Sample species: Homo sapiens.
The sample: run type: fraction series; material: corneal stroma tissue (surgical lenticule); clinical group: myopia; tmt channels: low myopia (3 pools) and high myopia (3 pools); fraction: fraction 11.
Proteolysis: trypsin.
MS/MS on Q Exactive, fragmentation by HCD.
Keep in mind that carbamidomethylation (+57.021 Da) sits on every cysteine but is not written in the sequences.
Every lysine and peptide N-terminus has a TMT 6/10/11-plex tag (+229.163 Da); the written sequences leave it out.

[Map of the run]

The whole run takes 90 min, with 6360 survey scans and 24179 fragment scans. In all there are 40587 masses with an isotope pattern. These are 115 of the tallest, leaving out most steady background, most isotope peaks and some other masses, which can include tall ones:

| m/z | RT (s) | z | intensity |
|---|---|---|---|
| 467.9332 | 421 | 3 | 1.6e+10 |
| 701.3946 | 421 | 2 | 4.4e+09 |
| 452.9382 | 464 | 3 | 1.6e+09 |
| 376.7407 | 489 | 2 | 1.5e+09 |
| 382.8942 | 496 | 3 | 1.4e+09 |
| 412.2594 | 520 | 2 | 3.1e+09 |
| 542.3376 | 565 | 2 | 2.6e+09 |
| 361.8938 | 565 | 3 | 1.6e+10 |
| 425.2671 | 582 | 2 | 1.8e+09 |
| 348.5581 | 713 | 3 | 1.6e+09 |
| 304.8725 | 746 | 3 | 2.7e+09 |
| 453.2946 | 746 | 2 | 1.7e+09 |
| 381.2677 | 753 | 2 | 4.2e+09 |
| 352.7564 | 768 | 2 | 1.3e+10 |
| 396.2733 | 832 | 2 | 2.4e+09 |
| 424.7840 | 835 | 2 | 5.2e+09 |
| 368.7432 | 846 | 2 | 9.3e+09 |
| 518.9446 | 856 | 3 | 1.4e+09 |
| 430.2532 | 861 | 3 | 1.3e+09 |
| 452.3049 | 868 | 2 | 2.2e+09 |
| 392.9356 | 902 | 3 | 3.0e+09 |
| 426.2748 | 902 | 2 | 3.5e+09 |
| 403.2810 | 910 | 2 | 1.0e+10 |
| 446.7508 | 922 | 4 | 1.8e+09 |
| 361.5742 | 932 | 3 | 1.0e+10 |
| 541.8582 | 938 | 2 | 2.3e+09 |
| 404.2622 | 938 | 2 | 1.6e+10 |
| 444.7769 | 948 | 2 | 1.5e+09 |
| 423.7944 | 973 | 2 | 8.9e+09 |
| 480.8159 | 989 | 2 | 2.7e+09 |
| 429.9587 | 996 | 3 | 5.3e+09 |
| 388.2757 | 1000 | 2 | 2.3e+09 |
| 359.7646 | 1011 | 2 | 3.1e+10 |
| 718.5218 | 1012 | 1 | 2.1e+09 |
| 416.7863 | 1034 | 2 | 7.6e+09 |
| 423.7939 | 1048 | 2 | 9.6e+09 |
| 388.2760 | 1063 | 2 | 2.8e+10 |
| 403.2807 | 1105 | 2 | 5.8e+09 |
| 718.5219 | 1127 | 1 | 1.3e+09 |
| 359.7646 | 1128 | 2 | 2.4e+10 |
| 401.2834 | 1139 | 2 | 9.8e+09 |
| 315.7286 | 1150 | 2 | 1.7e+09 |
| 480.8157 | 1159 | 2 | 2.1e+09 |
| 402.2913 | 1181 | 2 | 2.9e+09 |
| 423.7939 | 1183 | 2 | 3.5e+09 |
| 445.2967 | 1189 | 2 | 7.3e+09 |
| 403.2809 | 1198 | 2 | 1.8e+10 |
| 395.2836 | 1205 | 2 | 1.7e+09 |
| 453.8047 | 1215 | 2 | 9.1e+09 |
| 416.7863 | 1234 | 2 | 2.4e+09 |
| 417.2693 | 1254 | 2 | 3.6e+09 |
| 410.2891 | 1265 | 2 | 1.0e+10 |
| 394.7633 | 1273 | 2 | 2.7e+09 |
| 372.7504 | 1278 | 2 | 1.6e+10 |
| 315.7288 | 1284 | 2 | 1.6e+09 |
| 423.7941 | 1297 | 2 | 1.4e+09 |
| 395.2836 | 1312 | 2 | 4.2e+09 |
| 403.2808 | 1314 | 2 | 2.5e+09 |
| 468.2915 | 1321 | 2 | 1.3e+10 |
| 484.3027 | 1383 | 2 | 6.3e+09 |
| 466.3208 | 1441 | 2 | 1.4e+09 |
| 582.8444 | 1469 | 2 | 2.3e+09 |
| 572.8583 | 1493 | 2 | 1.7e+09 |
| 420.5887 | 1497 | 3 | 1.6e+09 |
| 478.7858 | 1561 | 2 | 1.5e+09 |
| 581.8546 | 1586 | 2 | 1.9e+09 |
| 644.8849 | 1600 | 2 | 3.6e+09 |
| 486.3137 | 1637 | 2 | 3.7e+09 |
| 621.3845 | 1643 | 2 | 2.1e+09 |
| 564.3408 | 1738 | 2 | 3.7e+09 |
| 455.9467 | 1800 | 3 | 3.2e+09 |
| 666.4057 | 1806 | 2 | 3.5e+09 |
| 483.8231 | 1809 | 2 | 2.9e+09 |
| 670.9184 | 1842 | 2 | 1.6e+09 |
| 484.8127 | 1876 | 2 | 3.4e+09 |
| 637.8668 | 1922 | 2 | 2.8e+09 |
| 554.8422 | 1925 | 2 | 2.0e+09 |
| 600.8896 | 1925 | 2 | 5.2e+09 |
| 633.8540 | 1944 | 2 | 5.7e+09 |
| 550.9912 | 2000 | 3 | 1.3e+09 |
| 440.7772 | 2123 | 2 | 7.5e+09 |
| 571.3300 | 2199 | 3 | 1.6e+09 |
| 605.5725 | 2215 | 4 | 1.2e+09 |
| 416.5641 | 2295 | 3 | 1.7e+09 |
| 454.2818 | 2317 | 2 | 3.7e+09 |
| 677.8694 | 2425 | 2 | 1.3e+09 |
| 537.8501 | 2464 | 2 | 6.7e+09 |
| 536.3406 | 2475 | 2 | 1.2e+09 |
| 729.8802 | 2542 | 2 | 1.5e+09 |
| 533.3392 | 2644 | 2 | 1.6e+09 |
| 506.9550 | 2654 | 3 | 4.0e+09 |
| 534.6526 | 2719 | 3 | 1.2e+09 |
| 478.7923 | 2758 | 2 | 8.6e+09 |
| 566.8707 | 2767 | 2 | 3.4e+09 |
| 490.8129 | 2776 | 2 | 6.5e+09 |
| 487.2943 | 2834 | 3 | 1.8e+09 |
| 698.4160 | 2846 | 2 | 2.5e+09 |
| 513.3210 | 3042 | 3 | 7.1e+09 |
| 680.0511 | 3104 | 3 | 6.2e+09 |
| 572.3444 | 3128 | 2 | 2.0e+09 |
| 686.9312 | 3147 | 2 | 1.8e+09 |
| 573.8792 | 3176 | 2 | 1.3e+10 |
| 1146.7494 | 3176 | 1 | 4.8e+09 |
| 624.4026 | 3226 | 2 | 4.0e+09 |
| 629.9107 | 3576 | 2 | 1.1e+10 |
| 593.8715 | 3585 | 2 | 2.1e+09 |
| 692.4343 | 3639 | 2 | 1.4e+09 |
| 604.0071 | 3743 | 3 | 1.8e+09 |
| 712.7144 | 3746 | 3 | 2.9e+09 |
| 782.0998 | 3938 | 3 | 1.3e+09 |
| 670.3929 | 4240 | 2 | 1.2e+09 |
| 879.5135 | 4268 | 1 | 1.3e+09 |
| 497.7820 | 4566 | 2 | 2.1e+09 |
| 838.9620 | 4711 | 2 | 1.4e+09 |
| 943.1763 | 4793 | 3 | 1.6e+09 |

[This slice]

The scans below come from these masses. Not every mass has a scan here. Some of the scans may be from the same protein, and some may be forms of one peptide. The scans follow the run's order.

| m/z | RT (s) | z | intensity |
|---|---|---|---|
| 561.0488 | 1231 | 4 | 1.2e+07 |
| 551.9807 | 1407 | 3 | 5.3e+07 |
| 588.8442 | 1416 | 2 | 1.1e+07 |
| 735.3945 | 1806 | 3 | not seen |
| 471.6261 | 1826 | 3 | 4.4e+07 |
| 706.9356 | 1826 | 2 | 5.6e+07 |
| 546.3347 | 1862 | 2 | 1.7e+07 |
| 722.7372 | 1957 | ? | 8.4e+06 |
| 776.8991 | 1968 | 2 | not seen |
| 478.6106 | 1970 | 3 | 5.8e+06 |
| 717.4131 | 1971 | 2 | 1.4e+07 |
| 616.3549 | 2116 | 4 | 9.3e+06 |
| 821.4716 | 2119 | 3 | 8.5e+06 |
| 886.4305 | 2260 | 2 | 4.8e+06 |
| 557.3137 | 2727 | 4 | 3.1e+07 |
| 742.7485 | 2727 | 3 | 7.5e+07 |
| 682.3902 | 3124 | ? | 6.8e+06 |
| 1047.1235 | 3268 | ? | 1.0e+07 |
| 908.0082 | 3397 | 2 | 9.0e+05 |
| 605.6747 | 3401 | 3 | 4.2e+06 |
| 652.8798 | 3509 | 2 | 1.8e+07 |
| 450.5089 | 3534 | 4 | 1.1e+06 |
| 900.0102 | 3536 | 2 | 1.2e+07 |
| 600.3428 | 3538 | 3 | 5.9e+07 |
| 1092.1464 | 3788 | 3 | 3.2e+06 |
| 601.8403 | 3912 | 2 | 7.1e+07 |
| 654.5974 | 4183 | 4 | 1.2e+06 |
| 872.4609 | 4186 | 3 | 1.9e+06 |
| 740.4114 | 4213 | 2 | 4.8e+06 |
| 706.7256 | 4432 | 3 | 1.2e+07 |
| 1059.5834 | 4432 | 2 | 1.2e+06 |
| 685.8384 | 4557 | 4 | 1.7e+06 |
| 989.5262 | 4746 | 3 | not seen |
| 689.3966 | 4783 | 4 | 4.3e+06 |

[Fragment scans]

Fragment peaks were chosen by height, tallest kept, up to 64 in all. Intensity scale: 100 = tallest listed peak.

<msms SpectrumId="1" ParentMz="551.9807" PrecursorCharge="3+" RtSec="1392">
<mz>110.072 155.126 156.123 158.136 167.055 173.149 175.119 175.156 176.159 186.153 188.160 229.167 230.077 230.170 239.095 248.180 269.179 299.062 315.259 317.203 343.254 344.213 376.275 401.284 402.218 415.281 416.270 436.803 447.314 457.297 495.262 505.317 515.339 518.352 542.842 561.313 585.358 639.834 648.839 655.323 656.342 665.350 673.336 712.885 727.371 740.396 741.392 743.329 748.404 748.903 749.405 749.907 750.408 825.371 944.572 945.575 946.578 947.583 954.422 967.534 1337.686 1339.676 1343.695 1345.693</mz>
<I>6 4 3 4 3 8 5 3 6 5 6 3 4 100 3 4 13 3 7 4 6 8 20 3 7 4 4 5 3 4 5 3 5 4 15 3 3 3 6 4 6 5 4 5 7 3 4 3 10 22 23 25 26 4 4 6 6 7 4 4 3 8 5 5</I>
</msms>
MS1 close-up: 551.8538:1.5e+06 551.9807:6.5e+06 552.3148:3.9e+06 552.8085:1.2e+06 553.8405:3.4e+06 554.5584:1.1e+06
Candidates:
#1 LKECCEK | 55%
#2 IKECCEK | 30%
Leucine and isoleucine cannot be told apart here.
Assigned peaks, taking the likeliest candidate: [(230.170, "cleaved tag"), (315.259, "a1+"), (343.254, "b1+"), (376.275, "y1+"), (415.281, "b3++"), (505.317, "y2+"), (639.834, "b6++"), (656.342, "y6++"), (665.350, "y3+"), (825.371, "y4+"), (954.422, "y5+")]

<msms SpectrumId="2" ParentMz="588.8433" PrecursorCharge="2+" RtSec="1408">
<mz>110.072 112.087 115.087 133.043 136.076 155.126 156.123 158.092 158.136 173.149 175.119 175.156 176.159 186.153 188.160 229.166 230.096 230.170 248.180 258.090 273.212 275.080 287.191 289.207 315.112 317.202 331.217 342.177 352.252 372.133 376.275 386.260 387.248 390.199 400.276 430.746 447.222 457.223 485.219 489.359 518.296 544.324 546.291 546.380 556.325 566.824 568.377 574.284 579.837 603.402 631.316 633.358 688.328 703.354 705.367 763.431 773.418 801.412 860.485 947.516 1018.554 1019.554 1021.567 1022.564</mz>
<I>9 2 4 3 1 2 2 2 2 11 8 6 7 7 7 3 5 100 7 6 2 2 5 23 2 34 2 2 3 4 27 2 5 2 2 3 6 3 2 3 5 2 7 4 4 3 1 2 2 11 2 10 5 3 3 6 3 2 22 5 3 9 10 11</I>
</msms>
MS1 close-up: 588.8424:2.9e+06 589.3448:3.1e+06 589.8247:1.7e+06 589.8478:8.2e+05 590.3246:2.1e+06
Candidates:
#1 SPCGGIK | 99%
Assigned peaks: [(133.043, "imm C(cam)"), (230.170, "cleaved tag"), (275.080, "internal-CGG"), (289.207, "a1+"), (315.112, "internal-PCG"), (317.202, "b1+"), (372.133, "internal-PCGG"), (376.275, "y1+"), (386.260, "a2+"), (430.746, "y6++"), (485.219, "internal-PCGGI"), (489.359, "y2+"), (546.291, "a3+"), (546.380, "y3+"), (574.284, "b3+"), (579.837, "p-H2O++"), (603.402, "y4+"), (688.328, "b5+"), (763.431, "y5+"), (773.418, "a6+"), (801.412, "b6+"), (860.485, "y6+")]

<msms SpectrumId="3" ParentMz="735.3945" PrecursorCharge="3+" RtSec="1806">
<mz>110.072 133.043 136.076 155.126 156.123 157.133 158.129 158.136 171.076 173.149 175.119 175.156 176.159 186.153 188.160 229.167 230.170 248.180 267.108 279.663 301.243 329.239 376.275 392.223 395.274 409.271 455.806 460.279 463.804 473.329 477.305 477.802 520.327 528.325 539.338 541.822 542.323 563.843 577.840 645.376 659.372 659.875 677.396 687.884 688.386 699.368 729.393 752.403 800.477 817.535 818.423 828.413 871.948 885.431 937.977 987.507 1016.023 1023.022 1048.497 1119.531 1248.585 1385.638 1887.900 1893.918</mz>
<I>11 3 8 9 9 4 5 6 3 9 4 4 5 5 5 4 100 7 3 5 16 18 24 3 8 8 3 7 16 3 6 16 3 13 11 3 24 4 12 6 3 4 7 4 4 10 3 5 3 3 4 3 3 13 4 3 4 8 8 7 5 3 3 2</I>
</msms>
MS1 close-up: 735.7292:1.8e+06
Candidates:
#1 VMKHEAYGECYK as its M+2 isotope | 99%
Assigned peaks: [(110.072, "imm H"), (133.043, "imm C(cam)"), (136.076, "imm Y"), (230.170, "cleaved tag"), (267.108, "internal-HE"), (301.243, "a1+"), (329.239, "b1+"), (376.275, "y1+"), (409.271, "b3++"), (460.279, "b2+"), (477.802, "b4++"), (539.338, "y2+"), (542.323, "b5++"), (577.840, "b6++"), (659.372, "b7++"), (659.875, "b7++ M+1"), (687.884, "b8++"), (688.386, "b8++ M+1"), (699.368, "y3+"), (752.403, "b9++"), (817.535, "b3+"), (828.413, "y4+"), (871.948, "y10++"), (885.431, "y5+"), (1048.497, "y6+"), (1119.531, "y7+"), (1248.585, "y8+"), (1385.638, "y9+")]

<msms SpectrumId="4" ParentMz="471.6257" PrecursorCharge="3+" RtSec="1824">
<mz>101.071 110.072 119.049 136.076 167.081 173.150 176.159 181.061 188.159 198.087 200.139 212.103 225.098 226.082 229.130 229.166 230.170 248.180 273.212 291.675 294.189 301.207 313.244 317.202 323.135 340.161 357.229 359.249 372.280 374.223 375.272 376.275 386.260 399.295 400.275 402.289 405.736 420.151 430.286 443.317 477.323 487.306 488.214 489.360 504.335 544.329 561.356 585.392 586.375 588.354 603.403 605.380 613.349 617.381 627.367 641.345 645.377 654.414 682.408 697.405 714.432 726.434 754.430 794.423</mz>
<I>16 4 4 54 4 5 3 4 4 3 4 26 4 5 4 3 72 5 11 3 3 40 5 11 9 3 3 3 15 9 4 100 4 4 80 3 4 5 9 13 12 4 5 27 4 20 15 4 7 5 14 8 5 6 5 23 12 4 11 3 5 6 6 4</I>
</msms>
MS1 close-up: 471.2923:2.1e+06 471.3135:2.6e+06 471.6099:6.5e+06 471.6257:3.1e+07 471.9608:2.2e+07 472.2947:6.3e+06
Candidates:
#1 AVAPNQNLK | 99%
Assigned peaks: [(101.071, "imm Q"), (212.103, "internal-PN"), (230.170, "cleaved tag"), (273.212, "a1+"), (301.207, "b1+"), (340.161, "internal-PNQ"), (359.249, "y1-NH3+"), (372.280, "a2+"), (376.275, "y1+"), (400.275, "b2+"), (443.317, "a3+"), (489.360, "y2+"), (585.392, "y3-H2O+"), (586.375, "y3-NH3+"), (603.403, "y3+"), (654.414, "a5+"), (682.408, "b5+"), (714.432, "y4-NH3+")]

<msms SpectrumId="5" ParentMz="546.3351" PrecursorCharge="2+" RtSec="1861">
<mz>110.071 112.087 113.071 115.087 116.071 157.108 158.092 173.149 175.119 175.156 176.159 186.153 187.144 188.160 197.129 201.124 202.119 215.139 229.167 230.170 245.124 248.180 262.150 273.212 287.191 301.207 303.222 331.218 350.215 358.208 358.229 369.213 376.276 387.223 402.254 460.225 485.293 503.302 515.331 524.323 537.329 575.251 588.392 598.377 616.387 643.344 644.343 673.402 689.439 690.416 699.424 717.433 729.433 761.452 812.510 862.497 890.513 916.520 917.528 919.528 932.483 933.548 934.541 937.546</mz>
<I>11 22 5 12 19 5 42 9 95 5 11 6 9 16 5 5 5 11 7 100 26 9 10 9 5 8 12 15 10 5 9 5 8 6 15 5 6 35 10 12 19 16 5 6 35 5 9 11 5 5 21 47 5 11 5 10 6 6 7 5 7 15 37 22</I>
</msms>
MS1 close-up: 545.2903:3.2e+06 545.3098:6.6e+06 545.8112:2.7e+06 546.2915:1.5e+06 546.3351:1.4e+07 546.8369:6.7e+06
Candidates:
#1 TATLTISR | 99%
Assigned peaks: [(112.087, "imm R-NH3"), (157.108, "y1-H2O+"), (158.092, "y1-NH3+"), (175.119, "y1+"), (187.144, "internal-TL-CO"), (197.129, "internal-TL-H2O"), (201.124, "internal-IS"), (215.139, "internal-TL"), (230.170, "cleaved tag"), (245.124, "y2-NH3+"), (262.150, "y2+"), (303.222, "a1+"), (331.218, "b1+"), (358.208, "y3-NH3+"), (387.223, "internal-ATLT"), (402.254, "b2+"), (485.293, "b3-H2O+"), (503.302, "b3+"), (537.329, "p-H2O++"), (588.392, "a4+"), (598.377, "b4-H2O+"), (616.387, "b4+"), (689.439, "a5+"), (690.416, "y6+"), (699.424, "b5-H2O+"), (717.433, "b5+"), (761.452, "y7+"), (812.510, "b6-H2O+")]

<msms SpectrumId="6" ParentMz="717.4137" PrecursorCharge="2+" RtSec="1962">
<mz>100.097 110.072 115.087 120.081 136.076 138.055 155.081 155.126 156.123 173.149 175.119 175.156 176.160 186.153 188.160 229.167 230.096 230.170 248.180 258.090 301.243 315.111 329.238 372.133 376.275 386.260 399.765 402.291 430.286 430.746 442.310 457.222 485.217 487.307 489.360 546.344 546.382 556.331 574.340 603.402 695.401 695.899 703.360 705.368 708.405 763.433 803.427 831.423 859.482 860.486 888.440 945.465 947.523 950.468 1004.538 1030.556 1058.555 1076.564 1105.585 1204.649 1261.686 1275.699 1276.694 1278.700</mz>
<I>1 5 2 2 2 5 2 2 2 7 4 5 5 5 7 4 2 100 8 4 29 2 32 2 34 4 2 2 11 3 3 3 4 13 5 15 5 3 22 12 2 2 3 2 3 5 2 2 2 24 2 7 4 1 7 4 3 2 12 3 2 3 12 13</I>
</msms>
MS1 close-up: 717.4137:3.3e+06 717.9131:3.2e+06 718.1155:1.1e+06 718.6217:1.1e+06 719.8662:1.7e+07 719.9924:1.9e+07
Compared with scan 2, the neutral mass is about 257.14 Da heavier. The peaks in common include that scan's y1+, y2+, y3+, y4+, y5+, y6+ and y6++. Moved by the same mass: scan 2's b1+ to 574.340 (b4+ here), b3+ to 831.423 (b6+ here), b5+ to 945.465 (b8+ here), b6+ to 1058.555 (b9+ here).
Candidates:
#1 VTGSPCGGIK | 99%
Assigned peaks: [(230.096, "internal-PC-CO"), (230.170, "cleaved tag"), (258.090, "internal-PC"), (301.243, "a1+"), (315.111, "internal-PCG"), (329.238, "b1+"), (372.133, "internal-PCGG"), (376.275, "y1+"), (402.291, "a2+"), (430.286, "b2+"), (430.746, "y6++"), (485.217, "internal-PCGGI"), (487.307, "b3+"), (489.360, "y2+"), (546.344, "a4+"), (546.382, "y3+"), (556.331, "b4-H2O+"), (574.340, "b4+"), (603.402, "y4+"), (708.405, "p-H2O++"), (763.433, "y5+"), (803.427, "a6+"), (831.423, "b6+"), (860.486, "y6+"), (888.440, "b7+"), (945.465, "b8+"), (947.523, "y7+"), (1004.538, "y8+"), (1030.556, "a9+"), (1058.555, "b9+"), (1105.585, "y9+")]

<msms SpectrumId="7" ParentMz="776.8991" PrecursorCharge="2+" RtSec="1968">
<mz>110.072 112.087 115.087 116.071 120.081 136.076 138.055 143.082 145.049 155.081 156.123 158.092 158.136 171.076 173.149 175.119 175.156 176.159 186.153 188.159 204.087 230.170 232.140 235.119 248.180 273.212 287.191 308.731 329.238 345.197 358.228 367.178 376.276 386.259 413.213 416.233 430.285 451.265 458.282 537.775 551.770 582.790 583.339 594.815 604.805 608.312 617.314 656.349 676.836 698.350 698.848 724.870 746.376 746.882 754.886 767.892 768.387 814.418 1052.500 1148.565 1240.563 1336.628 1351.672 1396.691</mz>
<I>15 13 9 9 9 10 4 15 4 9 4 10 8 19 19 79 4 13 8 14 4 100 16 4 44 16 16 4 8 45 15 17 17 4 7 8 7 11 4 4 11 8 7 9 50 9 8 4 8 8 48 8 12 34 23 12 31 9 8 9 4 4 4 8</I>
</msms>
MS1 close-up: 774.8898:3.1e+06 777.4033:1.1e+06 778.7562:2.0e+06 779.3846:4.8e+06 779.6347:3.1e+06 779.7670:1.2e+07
Candidates:
#1 DIASTPHELYR + a sodium ion in place of a proton (+21.982 Da) (site open) | 90%
Assigned peaks: [(110.072, "imm H"), (112.087, "imm R-NH3"), (136.076, "imm Y"), (158.092, "y1-NH3+"), (175.119, "y1+"), (230.170, "cleaved tag"), (345.197, "b1+"), (430.285, "a2+"), (451.265, "y3+"), (458.282, "b2+"), (551.770, "b8++"), (604.805, "y10++"), (608.312, "b9++"), (767.892, "p-H2O++"), (768.387, "p-NH3++")]

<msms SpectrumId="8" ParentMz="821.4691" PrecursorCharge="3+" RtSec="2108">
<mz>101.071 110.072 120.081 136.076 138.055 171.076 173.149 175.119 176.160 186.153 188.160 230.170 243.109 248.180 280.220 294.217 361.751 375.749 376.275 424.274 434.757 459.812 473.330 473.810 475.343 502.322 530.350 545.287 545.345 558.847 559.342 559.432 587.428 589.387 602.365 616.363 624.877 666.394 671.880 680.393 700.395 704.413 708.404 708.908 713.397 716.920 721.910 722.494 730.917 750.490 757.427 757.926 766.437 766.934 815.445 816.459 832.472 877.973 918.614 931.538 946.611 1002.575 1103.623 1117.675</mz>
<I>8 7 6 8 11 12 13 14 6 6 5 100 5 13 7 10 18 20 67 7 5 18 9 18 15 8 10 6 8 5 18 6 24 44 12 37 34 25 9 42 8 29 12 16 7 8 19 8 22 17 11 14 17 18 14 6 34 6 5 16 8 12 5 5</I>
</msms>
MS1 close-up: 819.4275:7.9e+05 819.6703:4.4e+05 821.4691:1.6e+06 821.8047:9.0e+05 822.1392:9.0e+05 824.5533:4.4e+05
Candidates:
#1 KYPVGNNQTAVQDNVK | 99%
Assigned peaks: [(101.071, "imm Q"), (136.076, "imm Y"), (230.170, "cleaved tag"), (243.109, "internal-NQ"), (294.217, "b1++"), (375.749, "b2++"), (376.275, "y1+"), (424.274, "b3++"), (473.810, "b4++"), (475.343, "y2+"), (502.322, "b5++"), (559.342, "b6++"), (559.432, "a1+"), (587.428, "b1+"), (589.387, "y3+"), (616.363, "b7++"), (671.880, "b8-NH3++"), (680.393, "b8++"), (704.413, "y4+"), (721.910, "b9-H2O++"), (722.494, "a2+"), (730.917, "b9++"), (750.490, "b2+"), (757.427, "b10-H2O++"), (757.926, "b10-NH3++"), (766.437, "b10++"), (766.934, "b10++ M+1"), (815.445, "y5-NH3+"), (832.472, "y5+"), (918.614, "a4+"), (931.538, "y6+"), (946.611, "b4+"), (1002.575, "y7+"), (1103.623, "y8+"), (1117.675, "b6+")]

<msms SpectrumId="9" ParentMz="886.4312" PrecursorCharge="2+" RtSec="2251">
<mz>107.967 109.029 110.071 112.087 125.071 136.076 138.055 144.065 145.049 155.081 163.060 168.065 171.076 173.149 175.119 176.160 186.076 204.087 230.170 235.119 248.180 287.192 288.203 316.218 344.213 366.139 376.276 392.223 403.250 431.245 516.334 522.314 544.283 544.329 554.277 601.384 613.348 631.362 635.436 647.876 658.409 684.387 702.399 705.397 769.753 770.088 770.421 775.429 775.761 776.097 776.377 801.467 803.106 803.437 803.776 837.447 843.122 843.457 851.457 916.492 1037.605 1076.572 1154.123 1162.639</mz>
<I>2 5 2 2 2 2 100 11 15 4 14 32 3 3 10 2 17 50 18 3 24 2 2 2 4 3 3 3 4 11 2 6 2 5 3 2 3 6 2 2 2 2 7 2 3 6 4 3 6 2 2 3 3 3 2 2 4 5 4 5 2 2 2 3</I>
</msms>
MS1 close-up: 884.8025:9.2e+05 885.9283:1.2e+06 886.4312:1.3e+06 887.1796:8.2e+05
Candidates: unknown

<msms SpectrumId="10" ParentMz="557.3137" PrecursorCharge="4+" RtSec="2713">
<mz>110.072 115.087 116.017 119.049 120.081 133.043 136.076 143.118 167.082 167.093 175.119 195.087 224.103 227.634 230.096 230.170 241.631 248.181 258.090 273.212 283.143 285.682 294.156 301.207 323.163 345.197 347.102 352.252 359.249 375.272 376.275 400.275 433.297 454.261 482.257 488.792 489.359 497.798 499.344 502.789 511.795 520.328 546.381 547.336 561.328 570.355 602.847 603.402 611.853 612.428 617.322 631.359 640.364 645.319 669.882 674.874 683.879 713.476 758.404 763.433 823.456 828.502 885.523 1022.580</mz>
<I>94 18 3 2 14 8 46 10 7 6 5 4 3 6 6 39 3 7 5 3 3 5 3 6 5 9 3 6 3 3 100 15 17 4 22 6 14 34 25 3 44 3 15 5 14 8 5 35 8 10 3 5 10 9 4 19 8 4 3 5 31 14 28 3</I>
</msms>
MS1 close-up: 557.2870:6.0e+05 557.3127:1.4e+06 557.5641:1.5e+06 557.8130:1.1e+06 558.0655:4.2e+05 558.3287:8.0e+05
Relative to scan 6, this peptide measures about 792.41 Da heavier. Recurring here: that scan's y1+, y2+, y3+, y4+ and y5+.
Candidates:
#1 AVVITDGHVTGSPCGGIK | 99%
Assigned peaks: [(110.072, "imm H"), (133.043, "imm C(cam)"), (167.093, "internal-GH-CO"), (195.087, "internal-GH"), (230.096, "internal-PC-CO"), (230.170, "cleaved tag"), (258.090, "internal-PC"), (273.212, "a1+"), (294.156, "internal-GHV"), (301.207, "b1+"), (359.249, "y1-NH3+"), (376.275, "y1+"), (400.275, "b2+"), (489.359, "y2+"), (499.344, "b3+"), (502.789, "b8-H2O++"), (511.795, "b8++"), (546.381, "y3+"), (561.328, "b9++"), (602.847, "b10-H2O++"), (603.402, "y4+"), (611.853, "b10++"), (612.428, "b4+"), (631.359, "b11-H2O++"), (640.364, "b11++"), (674.874, "b12-H2O++"), (683.879, "b12++"), (713.476, "b5+"), (763.433, "y5+"), (828.502, "b6+"), (885.523, "b7+"), (1022.580, "b8+")]

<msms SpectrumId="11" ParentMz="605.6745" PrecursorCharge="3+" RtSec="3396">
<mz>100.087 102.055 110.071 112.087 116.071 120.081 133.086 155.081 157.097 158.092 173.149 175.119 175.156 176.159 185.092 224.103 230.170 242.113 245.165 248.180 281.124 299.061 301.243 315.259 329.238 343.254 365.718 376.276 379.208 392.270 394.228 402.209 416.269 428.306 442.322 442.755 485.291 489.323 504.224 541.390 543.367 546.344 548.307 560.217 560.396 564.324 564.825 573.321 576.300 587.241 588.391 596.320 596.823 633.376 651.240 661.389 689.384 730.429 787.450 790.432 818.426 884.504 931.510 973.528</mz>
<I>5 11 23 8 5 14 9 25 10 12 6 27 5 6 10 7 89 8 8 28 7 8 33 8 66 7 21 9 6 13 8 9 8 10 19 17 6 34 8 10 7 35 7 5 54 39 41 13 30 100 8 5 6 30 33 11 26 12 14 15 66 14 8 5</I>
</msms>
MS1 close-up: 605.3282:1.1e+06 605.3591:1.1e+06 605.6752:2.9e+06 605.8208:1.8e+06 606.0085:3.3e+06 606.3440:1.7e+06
Candidates:
#1 VSCLEIPGPSGP(ox)K | 90%
Assigned peaks: [(102.055, "imm E"), (224.103, "internal-GPS-H2O"), (230.170, "cleaved tag"), (242.113, "internal-GPS"), (245.165, "y2++"), (301.243, "a1+"), (329.238, "b1+"), (365.718, "y5++"), (376.276, "y1+"), (394.228, "y6++"), (416.269, "b2+"), (442.755, "y7++"), (489.323, "y2+"), (546.344, "y3+"), (548.307, "a3+"), (576.300, "b3+"), (633.376, "y4+"), (661.389, "a4+"), (689.384, "b4+"), (730.429, "y5+"), (787.450, "y6+"), (790.432, "a5+"), (818.426, "b5+"), (884.504, "y7+"), (931.510, "b6+")]

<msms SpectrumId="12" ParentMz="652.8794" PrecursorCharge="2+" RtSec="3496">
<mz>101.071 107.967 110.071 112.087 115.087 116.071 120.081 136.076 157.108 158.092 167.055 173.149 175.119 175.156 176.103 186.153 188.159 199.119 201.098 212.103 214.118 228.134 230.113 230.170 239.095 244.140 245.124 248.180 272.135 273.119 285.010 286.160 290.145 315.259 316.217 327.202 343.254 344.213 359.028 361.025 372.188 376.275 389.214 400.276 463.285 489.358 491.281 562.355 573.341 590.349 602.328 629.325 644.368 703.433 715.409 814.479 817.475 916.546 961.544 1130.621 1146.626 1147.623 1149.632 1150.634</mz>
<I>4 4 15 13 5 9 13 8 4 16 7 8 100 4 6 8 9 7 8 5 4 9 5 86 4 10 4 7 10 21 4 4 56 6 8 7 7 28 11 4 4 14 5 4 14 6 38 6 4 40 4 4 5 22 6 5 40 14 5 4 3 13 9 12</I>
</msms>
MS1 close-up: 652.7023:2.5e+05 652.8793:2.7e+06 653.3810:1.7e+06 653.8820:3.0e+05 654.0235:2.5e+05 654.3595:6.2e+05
Candidates:
#1 NFVINVVN(deam)R | 99%
Assigned peaks: [(112.087, "imm R-NH3"), (120.081, "imm F"), (157.108, "y1-H2O+"), (158.092, "y1-NH3+"), (175.119, "y1+"), (214.118, "internal-NV"), (228.134, "internal-IN"), (230.170, "cleaved tag"), (272.135, "y2-H2O+"), (273.119, "y2-NH3+"), (290.145, "y2+"), (316.217, "a1+"), (327.202, "internal-VIN"), (344.213, "b1+"), (372.188, "y3-NH3+"), (389.214, "y3+"), (463.285, "a2+"), (491.281, "b2+"), (562.355, "a3+"), (590.349, "b3+"), (602.328, "y5+"), (644.368, "p-NH3++"), (703.433, "b4+"), (715.409, "y6+"), (814.479, "y7+"), (817.475, "b5+"), (916.546, "b6+"), (961.544, "y8+")]

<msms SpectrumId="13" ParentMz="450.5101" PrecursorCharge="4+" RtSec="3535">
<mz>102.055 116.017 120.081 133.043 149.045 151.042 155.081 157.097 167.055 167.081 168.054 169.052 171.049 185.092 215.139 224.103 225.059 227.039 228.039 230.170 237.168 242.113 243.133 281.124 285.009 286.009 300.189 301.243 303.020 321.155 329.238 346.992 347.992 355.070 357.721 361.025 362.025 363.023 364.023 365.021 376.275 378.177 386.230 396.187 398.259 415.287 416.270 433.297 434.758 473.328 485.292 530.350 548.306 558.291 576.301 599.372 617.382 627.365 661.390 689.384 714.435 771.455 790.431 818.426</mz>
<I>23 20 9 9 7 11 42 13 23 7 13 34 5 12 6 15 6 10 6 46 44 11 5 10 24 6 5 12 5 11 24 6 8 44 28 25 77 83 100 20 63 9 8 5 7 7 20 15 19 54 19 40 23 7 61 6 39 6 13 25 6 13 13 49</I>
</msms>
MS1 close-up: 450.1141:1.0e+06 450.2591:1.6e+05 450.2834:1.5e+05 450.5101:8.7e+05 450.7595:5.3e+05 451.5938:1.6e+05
Compared with scan 11, the neutral mass is about 15.99 Da lighter. Recurring here: scan 11's b1+, b2+, b3+, b4+, b5+ and y1+. Moved by the same mass, divided by the ion's charge: that scan's y2+ to 473.328, y2++ to 237.168, y3+ to 530.350, y4+ to 617.382, y5+ to 714.435.
Candidates:
#1 VSCLEIPGPSGPK | 99%
Assigned peaks: [(102.055, "imm E"), (133.043, "imm C(cam)"), (224.103, "internal-GPS-H2O"), (230.170, "cleaved tag"), (237.168, "y2++"), (242.113, "internal-GPS"), (300.189, "y4-H2O++"), (301.243, "a1+"), (329.238, "b1+"), (357.721, "y5++"), (376.275, "y1+"), (386.230, "y6++"), (396.187, "internal-PGPSG"), (398.259, "b2-H2O+"), (416.270, "b2+"), (434.758, "y7++"), (473.328, "y2+"), (530.350, "y3+"), (548.306, "a3+"), (558.291, "b3-H2O+"), (576.301, "b3+"), (599.372, "y4-H2O+"), (617.382, "y4+"), (661.390, "a4+"), (689.384, "b4+"), (714.435, "y5+"), (771.455, "y6+"), (790.431, "a5+"), (818.426, "b5+")]

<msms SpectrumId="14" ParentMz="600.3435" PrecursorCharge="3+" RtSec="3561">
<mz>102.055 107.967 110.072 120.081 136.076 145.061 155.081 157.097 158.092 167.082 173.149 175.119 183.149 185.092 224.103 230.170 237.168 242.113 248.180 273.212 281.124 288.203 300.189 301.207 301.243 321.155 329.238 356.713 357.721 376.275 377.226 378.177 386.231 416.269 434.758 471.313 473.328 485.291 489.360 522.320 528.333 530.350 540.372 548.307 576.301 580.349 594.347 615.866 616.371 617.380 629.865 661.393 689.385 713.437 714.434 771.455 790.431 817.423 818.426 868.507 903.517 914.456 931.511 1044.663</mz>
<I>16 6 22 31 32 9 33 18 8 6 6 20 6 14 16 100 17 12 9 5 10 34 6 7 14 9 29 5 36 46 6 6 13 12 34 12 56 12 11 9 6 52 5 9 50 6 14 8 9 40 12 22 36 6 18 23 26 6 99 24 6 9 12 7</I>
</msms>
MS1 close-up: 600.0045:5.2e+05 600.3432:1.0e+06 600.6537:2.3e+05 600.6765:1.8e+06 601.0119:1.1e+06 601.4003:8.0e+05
The same neutral mass as scan 13, at another charge and at about the same time. Shared peaks include scan 13's y2++, y3+, y4+, y5+, y5++, y6+, y6++ and y7++.
Candidates:
#1 VSCLEIPGPSGPK | 99%
Assigned peaks: [(102.055, "imm E"), (145.061, "internal-SG"), (155.081, "internal-PG"), (157.097, "internal-PS-CO"), (167.082, "internal-PS-H2O"), (185.092, "internal-PS"), (224.103, "internal-GPS-H2O"), (230.170, "cleaved tag"), (237.168, "y2++"), (242.113, "internal-GPS"), (300.189, "y4-H2O++"), (301.243, "a1+"), (329.238, "b1+"), (357.721, "y5++"), (376.275, "y1+"), (377.226, "y6-H2O++"), (386.231, "y6++"), (416.269, "b2+"), (434.758, "y7++"), (473.328, "y2+"), (530.350, "y3+"), (548.307, "a3+"), (576.301, "b3+"), (617.380, "y4+"), (661.393, "a4+"), (689.385, "b4+"), (714.434, "y5+"), (771.455, "y6+"), (790.431, "a5+"), (818.426, "b5+"), (868.507, "y7+"), (903.517, "a6+"), (931.511, "b6+")]

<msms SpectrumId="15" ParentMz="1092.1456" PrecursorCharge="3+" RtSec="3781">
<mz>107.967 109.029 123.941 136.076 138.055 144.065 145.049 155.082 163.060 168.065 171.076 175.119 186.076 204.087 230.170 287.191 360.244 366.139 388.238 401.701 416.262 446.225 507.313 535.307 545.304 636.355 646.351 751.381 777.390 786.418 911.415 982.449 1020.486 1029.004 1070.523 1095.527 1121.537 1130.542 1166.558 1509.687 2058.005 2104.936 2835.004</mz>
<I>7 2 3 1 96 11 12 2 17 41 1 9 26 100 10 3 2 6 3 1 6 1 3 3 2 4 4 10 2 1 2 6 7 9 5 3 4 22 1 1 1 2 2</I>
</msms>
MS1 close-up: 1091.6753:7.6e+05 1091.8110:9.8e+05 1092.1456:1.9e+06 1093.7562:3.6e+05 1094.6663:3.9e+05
Candidates:
#1 GTFTDCALAN(HexNAc2Hex5)MTEQIR as its M+1 isotope | 90%
Assigned peaks: [(138.055, "HexNAc fragment"), (144.065, "HexNAc fragment"), (168.065, "HexNAc-2H2O"), (175.119, "y1+"), (186.076, "HexNAc-H2O"), (204.087, "HexNAc"), (230.170, "cleaved tag"), (287.191, "b1+"), (360.244, "a2+"), (366.139, "HexHexNAc"), (388.238, "b2+"), (416.262, "y3+"), (446.225, "y7++"), (507.313, "a3+"), (535.307, "b3+"), (545.304, "y4+"), (636.355, "b4+"), (646.351, "y5+"), (751.381, "b5+"), (777.390, "y6+"), (911.415, "b6+"), (982.449, "b7+"), (1029.004, "Y0++"), (1095.527, "b8+"), (1130.542, "Y1++")]

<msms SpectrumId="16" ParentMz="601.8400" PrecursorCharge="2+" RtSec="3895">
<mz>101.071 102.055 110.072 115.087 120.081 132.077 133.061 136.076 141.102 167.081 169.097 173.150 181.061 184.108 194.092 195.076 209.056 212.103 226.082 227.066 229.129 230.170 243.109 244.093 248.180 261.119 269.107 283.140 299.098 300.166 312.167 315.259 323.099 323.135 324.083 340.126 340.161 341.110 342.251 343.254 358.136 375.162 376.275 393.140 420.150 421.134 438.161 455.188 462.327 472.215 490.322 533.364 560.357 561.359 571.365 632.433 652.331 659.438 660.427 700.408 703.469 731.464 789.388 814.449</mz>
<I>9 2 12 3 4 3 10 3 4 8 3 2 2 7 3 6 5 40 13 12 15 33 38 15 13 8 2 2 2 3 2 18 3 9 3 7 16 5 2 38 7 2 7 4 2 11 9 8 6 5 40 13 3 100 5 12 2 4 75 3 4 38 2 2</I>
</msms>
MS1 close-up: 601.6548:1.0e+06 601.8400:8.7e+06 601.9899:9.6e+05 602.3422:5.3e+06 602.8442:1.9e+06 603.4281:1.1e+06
Candidates:
#1 LFAVAPNQN | 99%
Assigned peaks: [(101.071, "imm Q"), (120.081, "imm F"), (133.061, "y1+"), (141.102, "internal-AP-CO"), (169.097, "internal-AP"), (184.108, "internal-PN-CO"), (212.103, "internal-PN"), (230.170, "cleaved tag"), (243.109, "y2-H2O+"), (244.093, "y2-NH3+"), (261.119, "y2+"), (283.140, "internal-APN"), (315.259, "a1+"), (340.161, "internal-PNQ"), (343.254, "b1+"), (358.136, "y3-NH3+"), (375.162, "y3+"), (455.188, "y4-NH3+"), (462.327, "a2+"), (472.215, "y4+"), (490.322, "b2+"), (533.364, "a3+"), (561.359, "b3+"), (632.433, "a4+"), (660.427, "b4+"), (703.469, "a5+"), (731.464, "b5+")]

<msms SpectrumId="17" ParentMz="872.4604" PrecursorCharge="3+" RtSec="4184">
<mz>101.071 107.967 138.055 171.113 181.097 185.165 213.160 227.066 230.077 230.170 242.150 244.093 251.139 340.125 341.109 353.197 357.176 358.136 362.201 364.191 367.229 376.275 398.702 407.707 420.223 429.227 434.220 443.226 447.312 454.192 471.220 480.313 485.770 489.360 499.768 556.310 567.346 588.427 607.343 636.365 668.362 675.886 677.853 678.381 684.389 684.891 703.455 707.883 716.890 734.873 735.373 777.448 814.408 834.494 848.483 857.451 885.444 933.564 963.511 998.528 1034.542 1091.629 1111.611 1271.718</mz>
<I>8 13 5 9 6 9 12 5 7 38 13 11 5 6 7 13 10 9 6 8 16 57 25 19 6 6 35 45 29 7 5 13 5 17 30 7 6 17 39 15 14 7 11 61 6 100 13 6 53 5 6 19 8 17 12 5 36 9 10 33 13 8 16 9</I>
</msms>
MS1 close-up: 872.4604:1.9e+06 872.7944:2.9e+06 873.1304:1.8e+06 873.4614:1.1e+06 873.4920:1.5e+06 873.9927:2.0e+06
Candidates:
#1 HLSCSALLQDNIADAVACAK | 99%
Assigned peaks: [(101.071, "imm Q"), (171.113, "internal-AV"), (230.077, "internal-DN"), (230.170, "cleaved tag"), (242.150, "internal-LQ"), (244.093, "internal-QD"), (357.176, "internal-LQD"), (358.136, "internal-QDN"), (364.191, "b4++"), (367.229, "b1+"), (376.275, "y1+"), (398.702, "b5-H2O++"), (407.707, "b5++"), (434.220, "b6-H2O++"), (443.226, "b6++"), (447.312, "y2+"), (471.220, "internal-LQDN"), (480.313, "b2+"), (499.768, "b7++"), (556.310, "b8++"), (567.346, "b3+"), (607.343, "y3+"), (677.853, "b10++"), (678.381, "y4+"), (734.873, "b11++"), (735.373, "b11++ M+1"), (777.448, "y5+"), (814.408, "b5+"), (848.483, "y6+"), (857.451, "y14-NH3++"), (885.444, "b6+"), (963.511, "y7+"), (998.528, "b7+"), (1034.542, "y8+"), (1111.611, "b8+")]

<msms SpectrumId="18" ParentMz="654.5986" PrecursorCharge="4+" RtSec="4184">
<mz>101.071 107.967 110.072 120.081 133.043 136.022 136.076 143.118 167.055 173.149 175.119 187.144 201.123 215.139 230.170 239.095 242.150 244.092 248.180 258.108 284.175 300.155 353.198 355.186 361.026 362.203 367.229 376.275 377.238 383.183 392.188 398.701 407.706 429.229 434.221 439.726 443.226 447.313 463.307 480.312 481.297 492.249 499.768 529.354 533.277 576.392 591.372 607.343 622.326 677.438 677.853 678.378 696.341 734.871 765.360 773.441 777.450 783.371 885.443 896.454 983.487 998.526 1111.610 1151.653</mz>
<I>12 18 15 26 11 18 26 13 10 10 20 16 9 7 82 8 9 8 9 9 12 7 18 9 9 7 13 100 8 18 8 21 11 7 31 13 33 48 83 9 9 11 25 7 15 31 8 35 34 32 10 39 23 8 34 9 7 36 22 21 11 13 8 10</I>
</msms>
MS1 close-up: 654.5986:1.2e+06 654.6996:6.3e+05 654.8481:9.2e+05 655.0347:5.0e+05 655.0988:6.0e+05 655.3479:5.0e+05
The same neutral mass as scan 17, in a different charge state and at about the same time. The peaks in common include scan 17's b8+, b10++, b11++, y1+, y2+, y3+, y4+ and y5+.
Candidates:
#1 HLSCSALLQDNIADAVACAK | 99%
Assigned peaks: [(101.071, "imm Q"), (110.072, "imm H"), (133.043, "imm C(cam)"), (230.170, "cleaved tag"), (242.150, "internal-AVA"), (258.108, "internal-ADA"), (284.175, "b3++"), (300.155, "internal-IAD"), (355.186, "b4-H2O++"), (367.229, "b1+"), (376.275, "y1+"), (398.701, "b5-H2O++"), (407.706, "b5++"), (434.221, "b6-H2O++"), (443.226, "b6++"), (447.313, "y2+"), (480.312, "b2+"), (499.768, "b7++"), (607.343, "y3+"), (677.853, "b10++"), (678.378, "y4+"), (734.871, "b11++"), (777.450, "y5+"), (885.443, "b6+"), (998.526, "b7+"), (1111.610, "b8+")]

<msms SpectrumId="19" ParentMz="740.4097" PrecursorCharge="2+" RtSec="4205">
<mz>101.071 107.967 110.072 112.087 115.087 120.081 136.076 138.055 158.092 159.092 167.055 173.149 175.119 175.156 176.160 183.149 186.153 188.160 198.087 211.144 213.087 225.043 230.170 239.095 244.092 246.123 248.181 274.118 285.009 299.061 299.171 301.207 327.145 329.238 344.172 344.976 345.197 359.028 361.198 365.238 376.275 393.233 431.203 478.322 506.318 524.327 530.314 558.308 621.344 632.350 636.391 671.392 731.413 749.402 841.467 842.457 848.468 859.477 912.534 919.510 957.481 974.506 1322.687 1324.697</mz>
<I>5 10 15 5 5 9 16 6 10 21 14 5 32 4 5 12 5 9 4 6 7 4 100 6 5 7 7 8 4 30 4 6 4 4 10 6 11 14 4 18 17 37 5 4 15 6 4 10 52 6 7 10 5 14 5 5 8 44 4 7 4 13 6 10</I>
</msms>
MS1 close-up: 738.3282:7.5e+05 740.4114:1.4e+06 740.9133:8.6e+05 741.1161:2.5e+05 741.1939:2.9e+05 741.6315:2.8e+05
Candidates:
#1 YLDQVALSWR | 99%
Assigned peaks: [(101.071, "imm Q"), (112.087, "imm R-NH3"), (136.076, "imm Y"), (158.092, "y1-NH3+"), (159.092, "imm W"), (175.119, "y1+"), (230.170, "cleaved tag"), (244.092, "internal-DQ"), (246.123, "internal-SW-CO"), (274.118, "internal-SW"), (299.171, "internal-QVA"), (344.172, "y2-NH3+"), (361.198, "y2+"), (365.238, "a1+"), (393.233, "b1+"), (431.203, "y3-NH3+"), (478.322, "a2+"), (506.318, "b2+"), (621.344, "b3+"), (632.350, "y5+"), (731.413, "y6+"), (749.402, "b4+"), (841.467, "y7-H2O+"), (842.457, "y7-NH3+"), (848.468, "b5+"), (859.477, "y7+"), (919.510, "b6+"), (957.481, "y8-NH3+"), (974.506, "y8+")]

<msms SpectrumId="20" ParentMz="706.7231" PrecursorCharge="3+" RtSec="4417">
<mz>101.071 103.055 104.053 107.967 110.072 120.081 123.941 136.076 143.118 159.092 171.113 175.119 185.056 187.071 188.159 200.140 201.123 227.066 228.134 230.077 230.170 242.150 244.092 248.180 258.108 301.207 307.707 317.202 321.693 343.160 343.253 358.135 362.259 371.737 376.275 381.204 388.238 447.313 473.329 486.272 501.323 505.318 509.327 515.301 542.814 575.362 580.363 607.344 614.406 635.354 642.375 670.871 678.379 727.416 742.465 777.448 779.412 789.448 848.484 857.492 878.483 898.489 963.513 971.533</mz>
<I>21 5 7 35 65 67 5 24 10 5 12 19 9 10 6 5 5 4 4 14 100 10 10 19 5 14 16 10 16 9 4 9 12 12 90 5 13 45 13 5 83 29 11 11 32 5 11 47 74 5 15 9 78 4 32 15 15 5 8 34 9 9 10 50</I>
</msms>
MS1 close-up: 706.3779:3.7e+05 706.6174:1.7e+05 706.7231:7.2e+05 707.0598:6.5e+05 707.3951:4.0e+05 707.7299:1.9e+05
Compared with scan 17, this peptide measures about 497.21 Da lighter. Shared peaks include that scan's y1+, y2+, y3+, y4+, y5+, y6+ and y7+. Shifted by that mass: that scan's b5+ to 317.202 (b1+ here), b6+ to 388.238 (b2+ here), b7+ to 501.323 (b3+ here), b8+ to 614.406 (b4+ here).
Candidates:
#1 SALLQDNIADAVACAK | 99%
Assigned peaks: [(101.071, "imm Q"), (143.118, "internal-AV-CO"), (171.113, "internal-AV"), (187.071, "internal-AD"), (200.140, "internal-NI-CO"), (228.134, "internal-NI"), (230.077, "internal-DN"), (230.170, "cleaved tag"), (242.150, "internal-LQ"), (244.092, "internal-QD"), (258.108, "internal-ADA"), (317.202, "b1+"), (343.160, "internal-DNI"), (358.135, "internal-QDN"), (376.275, "y1+"), (388.238, "b2+"), (447.313, "y2+"), (473.329, "a3+"), (501.323, "b3+"), (607.344, "y3+"), (614.406, "b4+"), (678.379, "y4+"), (742.465, "b5+"), (777.448, "y5+"), (848.484, "y6+"), (857.492, "b6+"), (963.513, "y7+"), (971.533, "b7+")]

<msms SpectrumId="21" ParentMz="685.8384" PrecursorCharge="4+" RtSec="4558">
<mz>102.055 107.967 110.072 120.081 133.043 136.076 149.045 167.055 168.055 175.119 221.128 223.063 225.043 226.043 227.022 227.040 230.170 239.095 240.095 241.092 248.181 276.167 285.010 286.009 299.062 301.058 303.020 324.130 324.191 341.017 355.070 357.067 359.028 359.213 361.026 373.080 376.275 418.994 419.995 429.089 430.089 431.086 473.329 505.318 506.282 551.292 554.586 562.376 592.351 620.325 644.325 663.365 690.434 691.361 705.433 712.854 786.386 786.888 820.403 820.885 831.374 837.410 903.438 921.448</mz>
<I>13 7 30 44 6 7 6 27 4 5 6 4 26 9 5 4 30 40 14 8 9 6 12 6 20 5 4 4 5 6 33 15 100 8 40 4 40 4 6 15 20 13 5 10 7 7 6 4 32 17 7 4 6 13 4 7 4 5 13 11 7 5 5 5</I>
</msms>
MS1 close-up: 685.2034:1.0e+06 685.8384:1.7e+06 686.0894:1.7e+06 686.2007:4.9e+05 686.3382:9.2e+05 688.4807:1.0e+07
Candidates:
#1 EFNAETFTFHADICTLSEK, carrying a sodium ion in place of a proton (+21.982 Da) at an undetermined site | 90%
Assigned peaks: [(102.055, "imm E"), (110.072, "imm H"), (120.081, "imm F"), (133.043, "imm C(cam)"), (230.170, "cleaved tag"), (359.213, "b1+"), (376.275, "y1+"), (505.318, "y2+"), (506.282, "b2+"), (592.351, "y3+"), (620.325, "b3+"), (644.325, "y9++"), (663.365, "a4+"), (691.361, "b4+"), (705.433, "y4+"), (712.854, "y10++"), (786.386, "y11++"), (786.888, "y11++ M+1"), (820.403, "b5+"), (831.374, "b12++"), (903.438, "b6-H2O+"), (921.448, "b6+")]

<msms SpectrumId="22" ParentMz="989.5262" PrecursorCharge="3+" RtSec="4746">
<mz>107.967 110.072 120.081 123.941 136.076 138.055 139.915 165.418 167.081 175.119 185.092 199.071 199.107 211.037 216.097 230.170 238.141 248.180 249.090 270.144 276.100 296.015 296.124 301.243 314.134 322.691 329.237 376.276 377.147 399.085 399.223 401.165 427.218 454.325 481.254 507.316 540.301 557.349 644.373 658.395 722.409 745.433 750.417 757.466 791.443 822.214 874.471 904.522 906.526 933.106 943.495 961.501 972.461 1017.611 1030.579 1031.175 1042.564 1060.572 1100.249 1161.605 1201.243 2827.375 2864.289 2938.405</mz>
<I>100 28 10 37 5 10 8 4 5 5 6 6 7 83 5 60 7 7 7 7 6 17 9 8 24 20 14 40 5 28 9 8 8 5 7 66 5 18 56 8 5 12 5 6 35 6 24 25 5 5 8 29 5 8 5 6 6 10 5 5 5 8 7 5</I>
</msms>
Candidates:
#1 VLDTSESVTM(ox)QSPTDILLFHMK | 95%
Assigned peaks: [(110.072, "imm H"), (120.081, "imm F"), (167.081, "internal-SP-H2O"), (185.092, "internal-SP"), (199.107, "internal-PT"), (216.097, "internal-QS"), (230.170, "cleaved tag"), (249.090, "internal-TM(ox)"), (276.100, "internal-M(ox)Q"), (296.124, "internal-PTD-H2O"), (301.243, "a1+"), (314.134, "internal-PTD"), (322.691, "y3++"), (329.237, "b1+"), (376.276, "y1+"), (377.147, "internal-TM(ox)Q"), (401.165, "internal-SPTD"), (427.218, "internal-PTDI"), (507.316, "y2+"), (540.301, "internal-PTDIL"), (557.349, "b3+"), (644.373, "y3+"), (658.395, "b4+"), (722.409, "y10++"), (745.433, "b5+"), (791.443, "y4+"), (874.471, "b6+"), (904.522, "y5+"), (943.495, "b7-H2O+"), (961.501, "b7+"), (1017.611, "y6+"), (1042.564, "b8-H2O+"), (1060.572, "b8+")]

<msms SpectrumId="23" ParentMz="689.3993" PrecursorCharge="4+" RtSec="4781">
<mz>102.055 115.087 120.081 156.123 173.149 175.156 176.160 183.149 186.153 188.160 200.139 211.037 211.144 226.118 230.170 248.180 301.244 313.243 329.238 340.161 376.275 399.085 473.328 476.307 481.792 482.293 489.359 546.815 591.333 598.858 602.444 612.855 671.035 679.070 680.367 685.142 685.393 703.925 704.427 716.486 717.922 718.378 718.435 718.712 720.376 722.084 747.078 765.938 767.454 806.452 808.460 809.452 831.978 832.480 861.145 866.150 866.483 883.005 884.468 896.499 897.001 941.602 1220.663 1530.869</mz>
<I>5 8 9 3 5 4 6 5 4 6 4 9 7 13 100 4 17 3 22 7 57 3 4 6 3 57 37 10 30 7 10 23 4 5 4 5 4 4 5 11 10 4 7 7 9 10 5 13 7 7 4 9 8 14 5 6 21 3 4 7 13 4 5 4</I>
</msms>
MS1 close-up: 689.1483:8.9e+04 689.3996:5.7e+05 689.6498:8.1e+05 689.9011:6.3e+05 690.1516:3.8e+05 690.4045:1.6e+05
Candidates:
#1 VFDEFKPLVEEPQNLIK with a sodium ion in place of a proton (+21.982 Da); the site is not settled | 90%
Assigned peaks: [(102.055, "imm E"), (120.081, "imm F"), (183.149, "internal-PL-CO"), (211.144, "internal-PL"), (226.118, "internal-PQ"), (230.170, "cleaved tag"), (301.244, "a1+"), (329.238, "b1+"), (340.161, "internal-PQN"), (376.275, "y1+"), (476.307, "b2+"), (489.359, "y2+"), (546.815, "y7++"), (591.333, "b3+"), (602.444, "y3+"), (612.855, "b6++"), (679.070, "y13+++"), (685.142, "p-NH3++++"), (685.393, "p-NH3++++ M+1"), (716.486, "y4+"), (717.922, "b8++"), (720.376, "b4+"), (722.084, "y14+++"), (765.938, "y11++"), (767.454, "b9++"), (809.452, "y16+++"), (831.978, "b10++"), (832.480, "b10++ M+1"), (941.602, "y6+"), (1530.869, "y11+")]

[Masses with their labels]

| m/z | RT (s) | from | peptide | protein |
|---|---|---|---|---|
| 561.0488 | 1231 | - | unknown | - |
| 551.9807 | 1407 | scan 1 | LKECCEK (I or L uncertain) | ALB (or a close relative) |
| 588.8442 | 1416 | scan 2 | SPCGGIK | COL6A2 |
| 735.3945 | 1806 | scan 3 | VMKHEAYGECYK as its M+2 isotope | COL6A2 |
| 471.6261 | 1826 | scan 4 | AVAPNQNLK | COL6A2 |
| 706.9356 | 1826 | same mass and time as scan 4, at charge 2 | AVAPNQNLK | COL6A2 |
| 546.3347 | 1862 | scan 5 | TATLTISR | IGLV3-9 (or a close relative) |
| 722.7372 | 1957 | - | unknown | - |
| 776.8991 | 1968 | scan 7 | DIASTPHELYR and a sodium ion in place of a proton (+21.982 Da), position not fixed by the fragments | COL6A2 |
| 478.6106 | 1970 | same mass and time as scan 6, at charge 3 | VTGSPCGGIK | COL6A2 |
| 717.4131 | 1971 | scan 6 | VTGSPCGGIK | COL6A2 |
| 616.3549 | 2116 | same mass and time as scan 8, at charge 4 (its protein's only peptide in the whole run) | KYPVGNNQTAVQDNVK | AQP1 (rests on one peptide) |
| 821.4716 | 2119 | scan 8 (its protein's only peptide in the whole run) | KYPVGNNQTAVQDNVK | AQP1 (rests on one peptide) |
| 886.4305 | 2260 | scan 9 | unknown | - |
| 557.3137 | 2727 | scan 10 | AVVITDGHVTGSPCGGIK | COL6A2 |
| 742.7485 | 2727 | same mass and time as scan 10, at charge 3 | AVVITDGHVTGSPCGGIK | COL6A2 |
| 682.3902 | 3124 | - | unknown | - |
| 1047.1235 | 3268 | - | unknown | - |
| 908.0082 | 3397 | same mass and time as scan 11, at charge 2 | VSCLEIPGPSGP(ox)K | COL6A2 |
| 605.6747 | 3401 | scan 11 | VSCLEIPGPSGP(ox)K | COL6A2 |
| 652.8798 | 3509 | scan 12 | NFVINVVN(deam)R | COL6A2 |
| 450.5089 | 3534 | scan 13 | VSCLEIPGPSGPK | COL6A2 |
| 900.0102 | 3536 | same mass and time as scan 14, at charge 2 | VSCLEIPGPSGPK | COL6A2 |
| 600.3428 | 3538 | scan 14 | VSCLEIPGPSGPK | COL6A2 |
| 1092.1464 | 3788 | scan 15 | GTFTDCALAN(HexNAc2Hex5)MTEQIR as its M+1 isotope | COL6A2 |
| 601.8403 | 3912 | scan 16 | LFAVAPNQN | COL6A2 |
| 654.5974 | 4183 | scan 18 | HLSCSALLQDNIADAVACAK | LYZ |
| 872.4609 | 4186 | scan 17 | HLSCSALLQDNIADAVACAK | LYZ |
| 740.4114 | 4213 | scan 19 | YLDQVALSWR | COL6A2 |
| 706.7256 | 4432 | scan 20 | SALLQDNIADAVACAK | LYZ |
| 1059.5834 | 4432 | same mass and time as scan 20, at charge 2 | SALLQDNIADAVACAK | LYZ |
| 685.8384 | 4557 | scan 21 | EFNAETFTFHADICTLSEK plus a sodium ion in place of a proton (+21.982 Da), site not determined | ALB |
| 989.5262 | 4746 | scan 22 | VLDTSESVTM(ox)QSPTDILLFHMK | COL6A2 |
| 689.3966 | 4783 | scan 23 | VFDEFKPLVEEPQNLIK with a sodium ion in place of a proton (+21.982 Da) (unlocalised) | ALB |

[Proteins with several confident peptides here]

- Scans 1, 21 and 23: 3 peptides of Albumin (ALB, P02768). These scans cover residues 299-305, 397-413 and 525-543 of its 609 residues. 1 of the peptides could also come from a close relative.
- Scans 2, 3, 4, 6, 7, 10, 11, 12, 13, 14, 15, 16, 19 and 22: 12 peptides of Collagen alpha-2(VI) chain (COL6A2, P12110). These scans cover residues 50-71, 86-95, 131-146, 157-174, 187-197, 203-213, 237-261 and 636-644 of its 1019 residues.
- Scans 17, 18 and 20: 2 peptides of Lysozyme C (LYZ, P61626). These scans cover residues 96-115 of its 148 residues.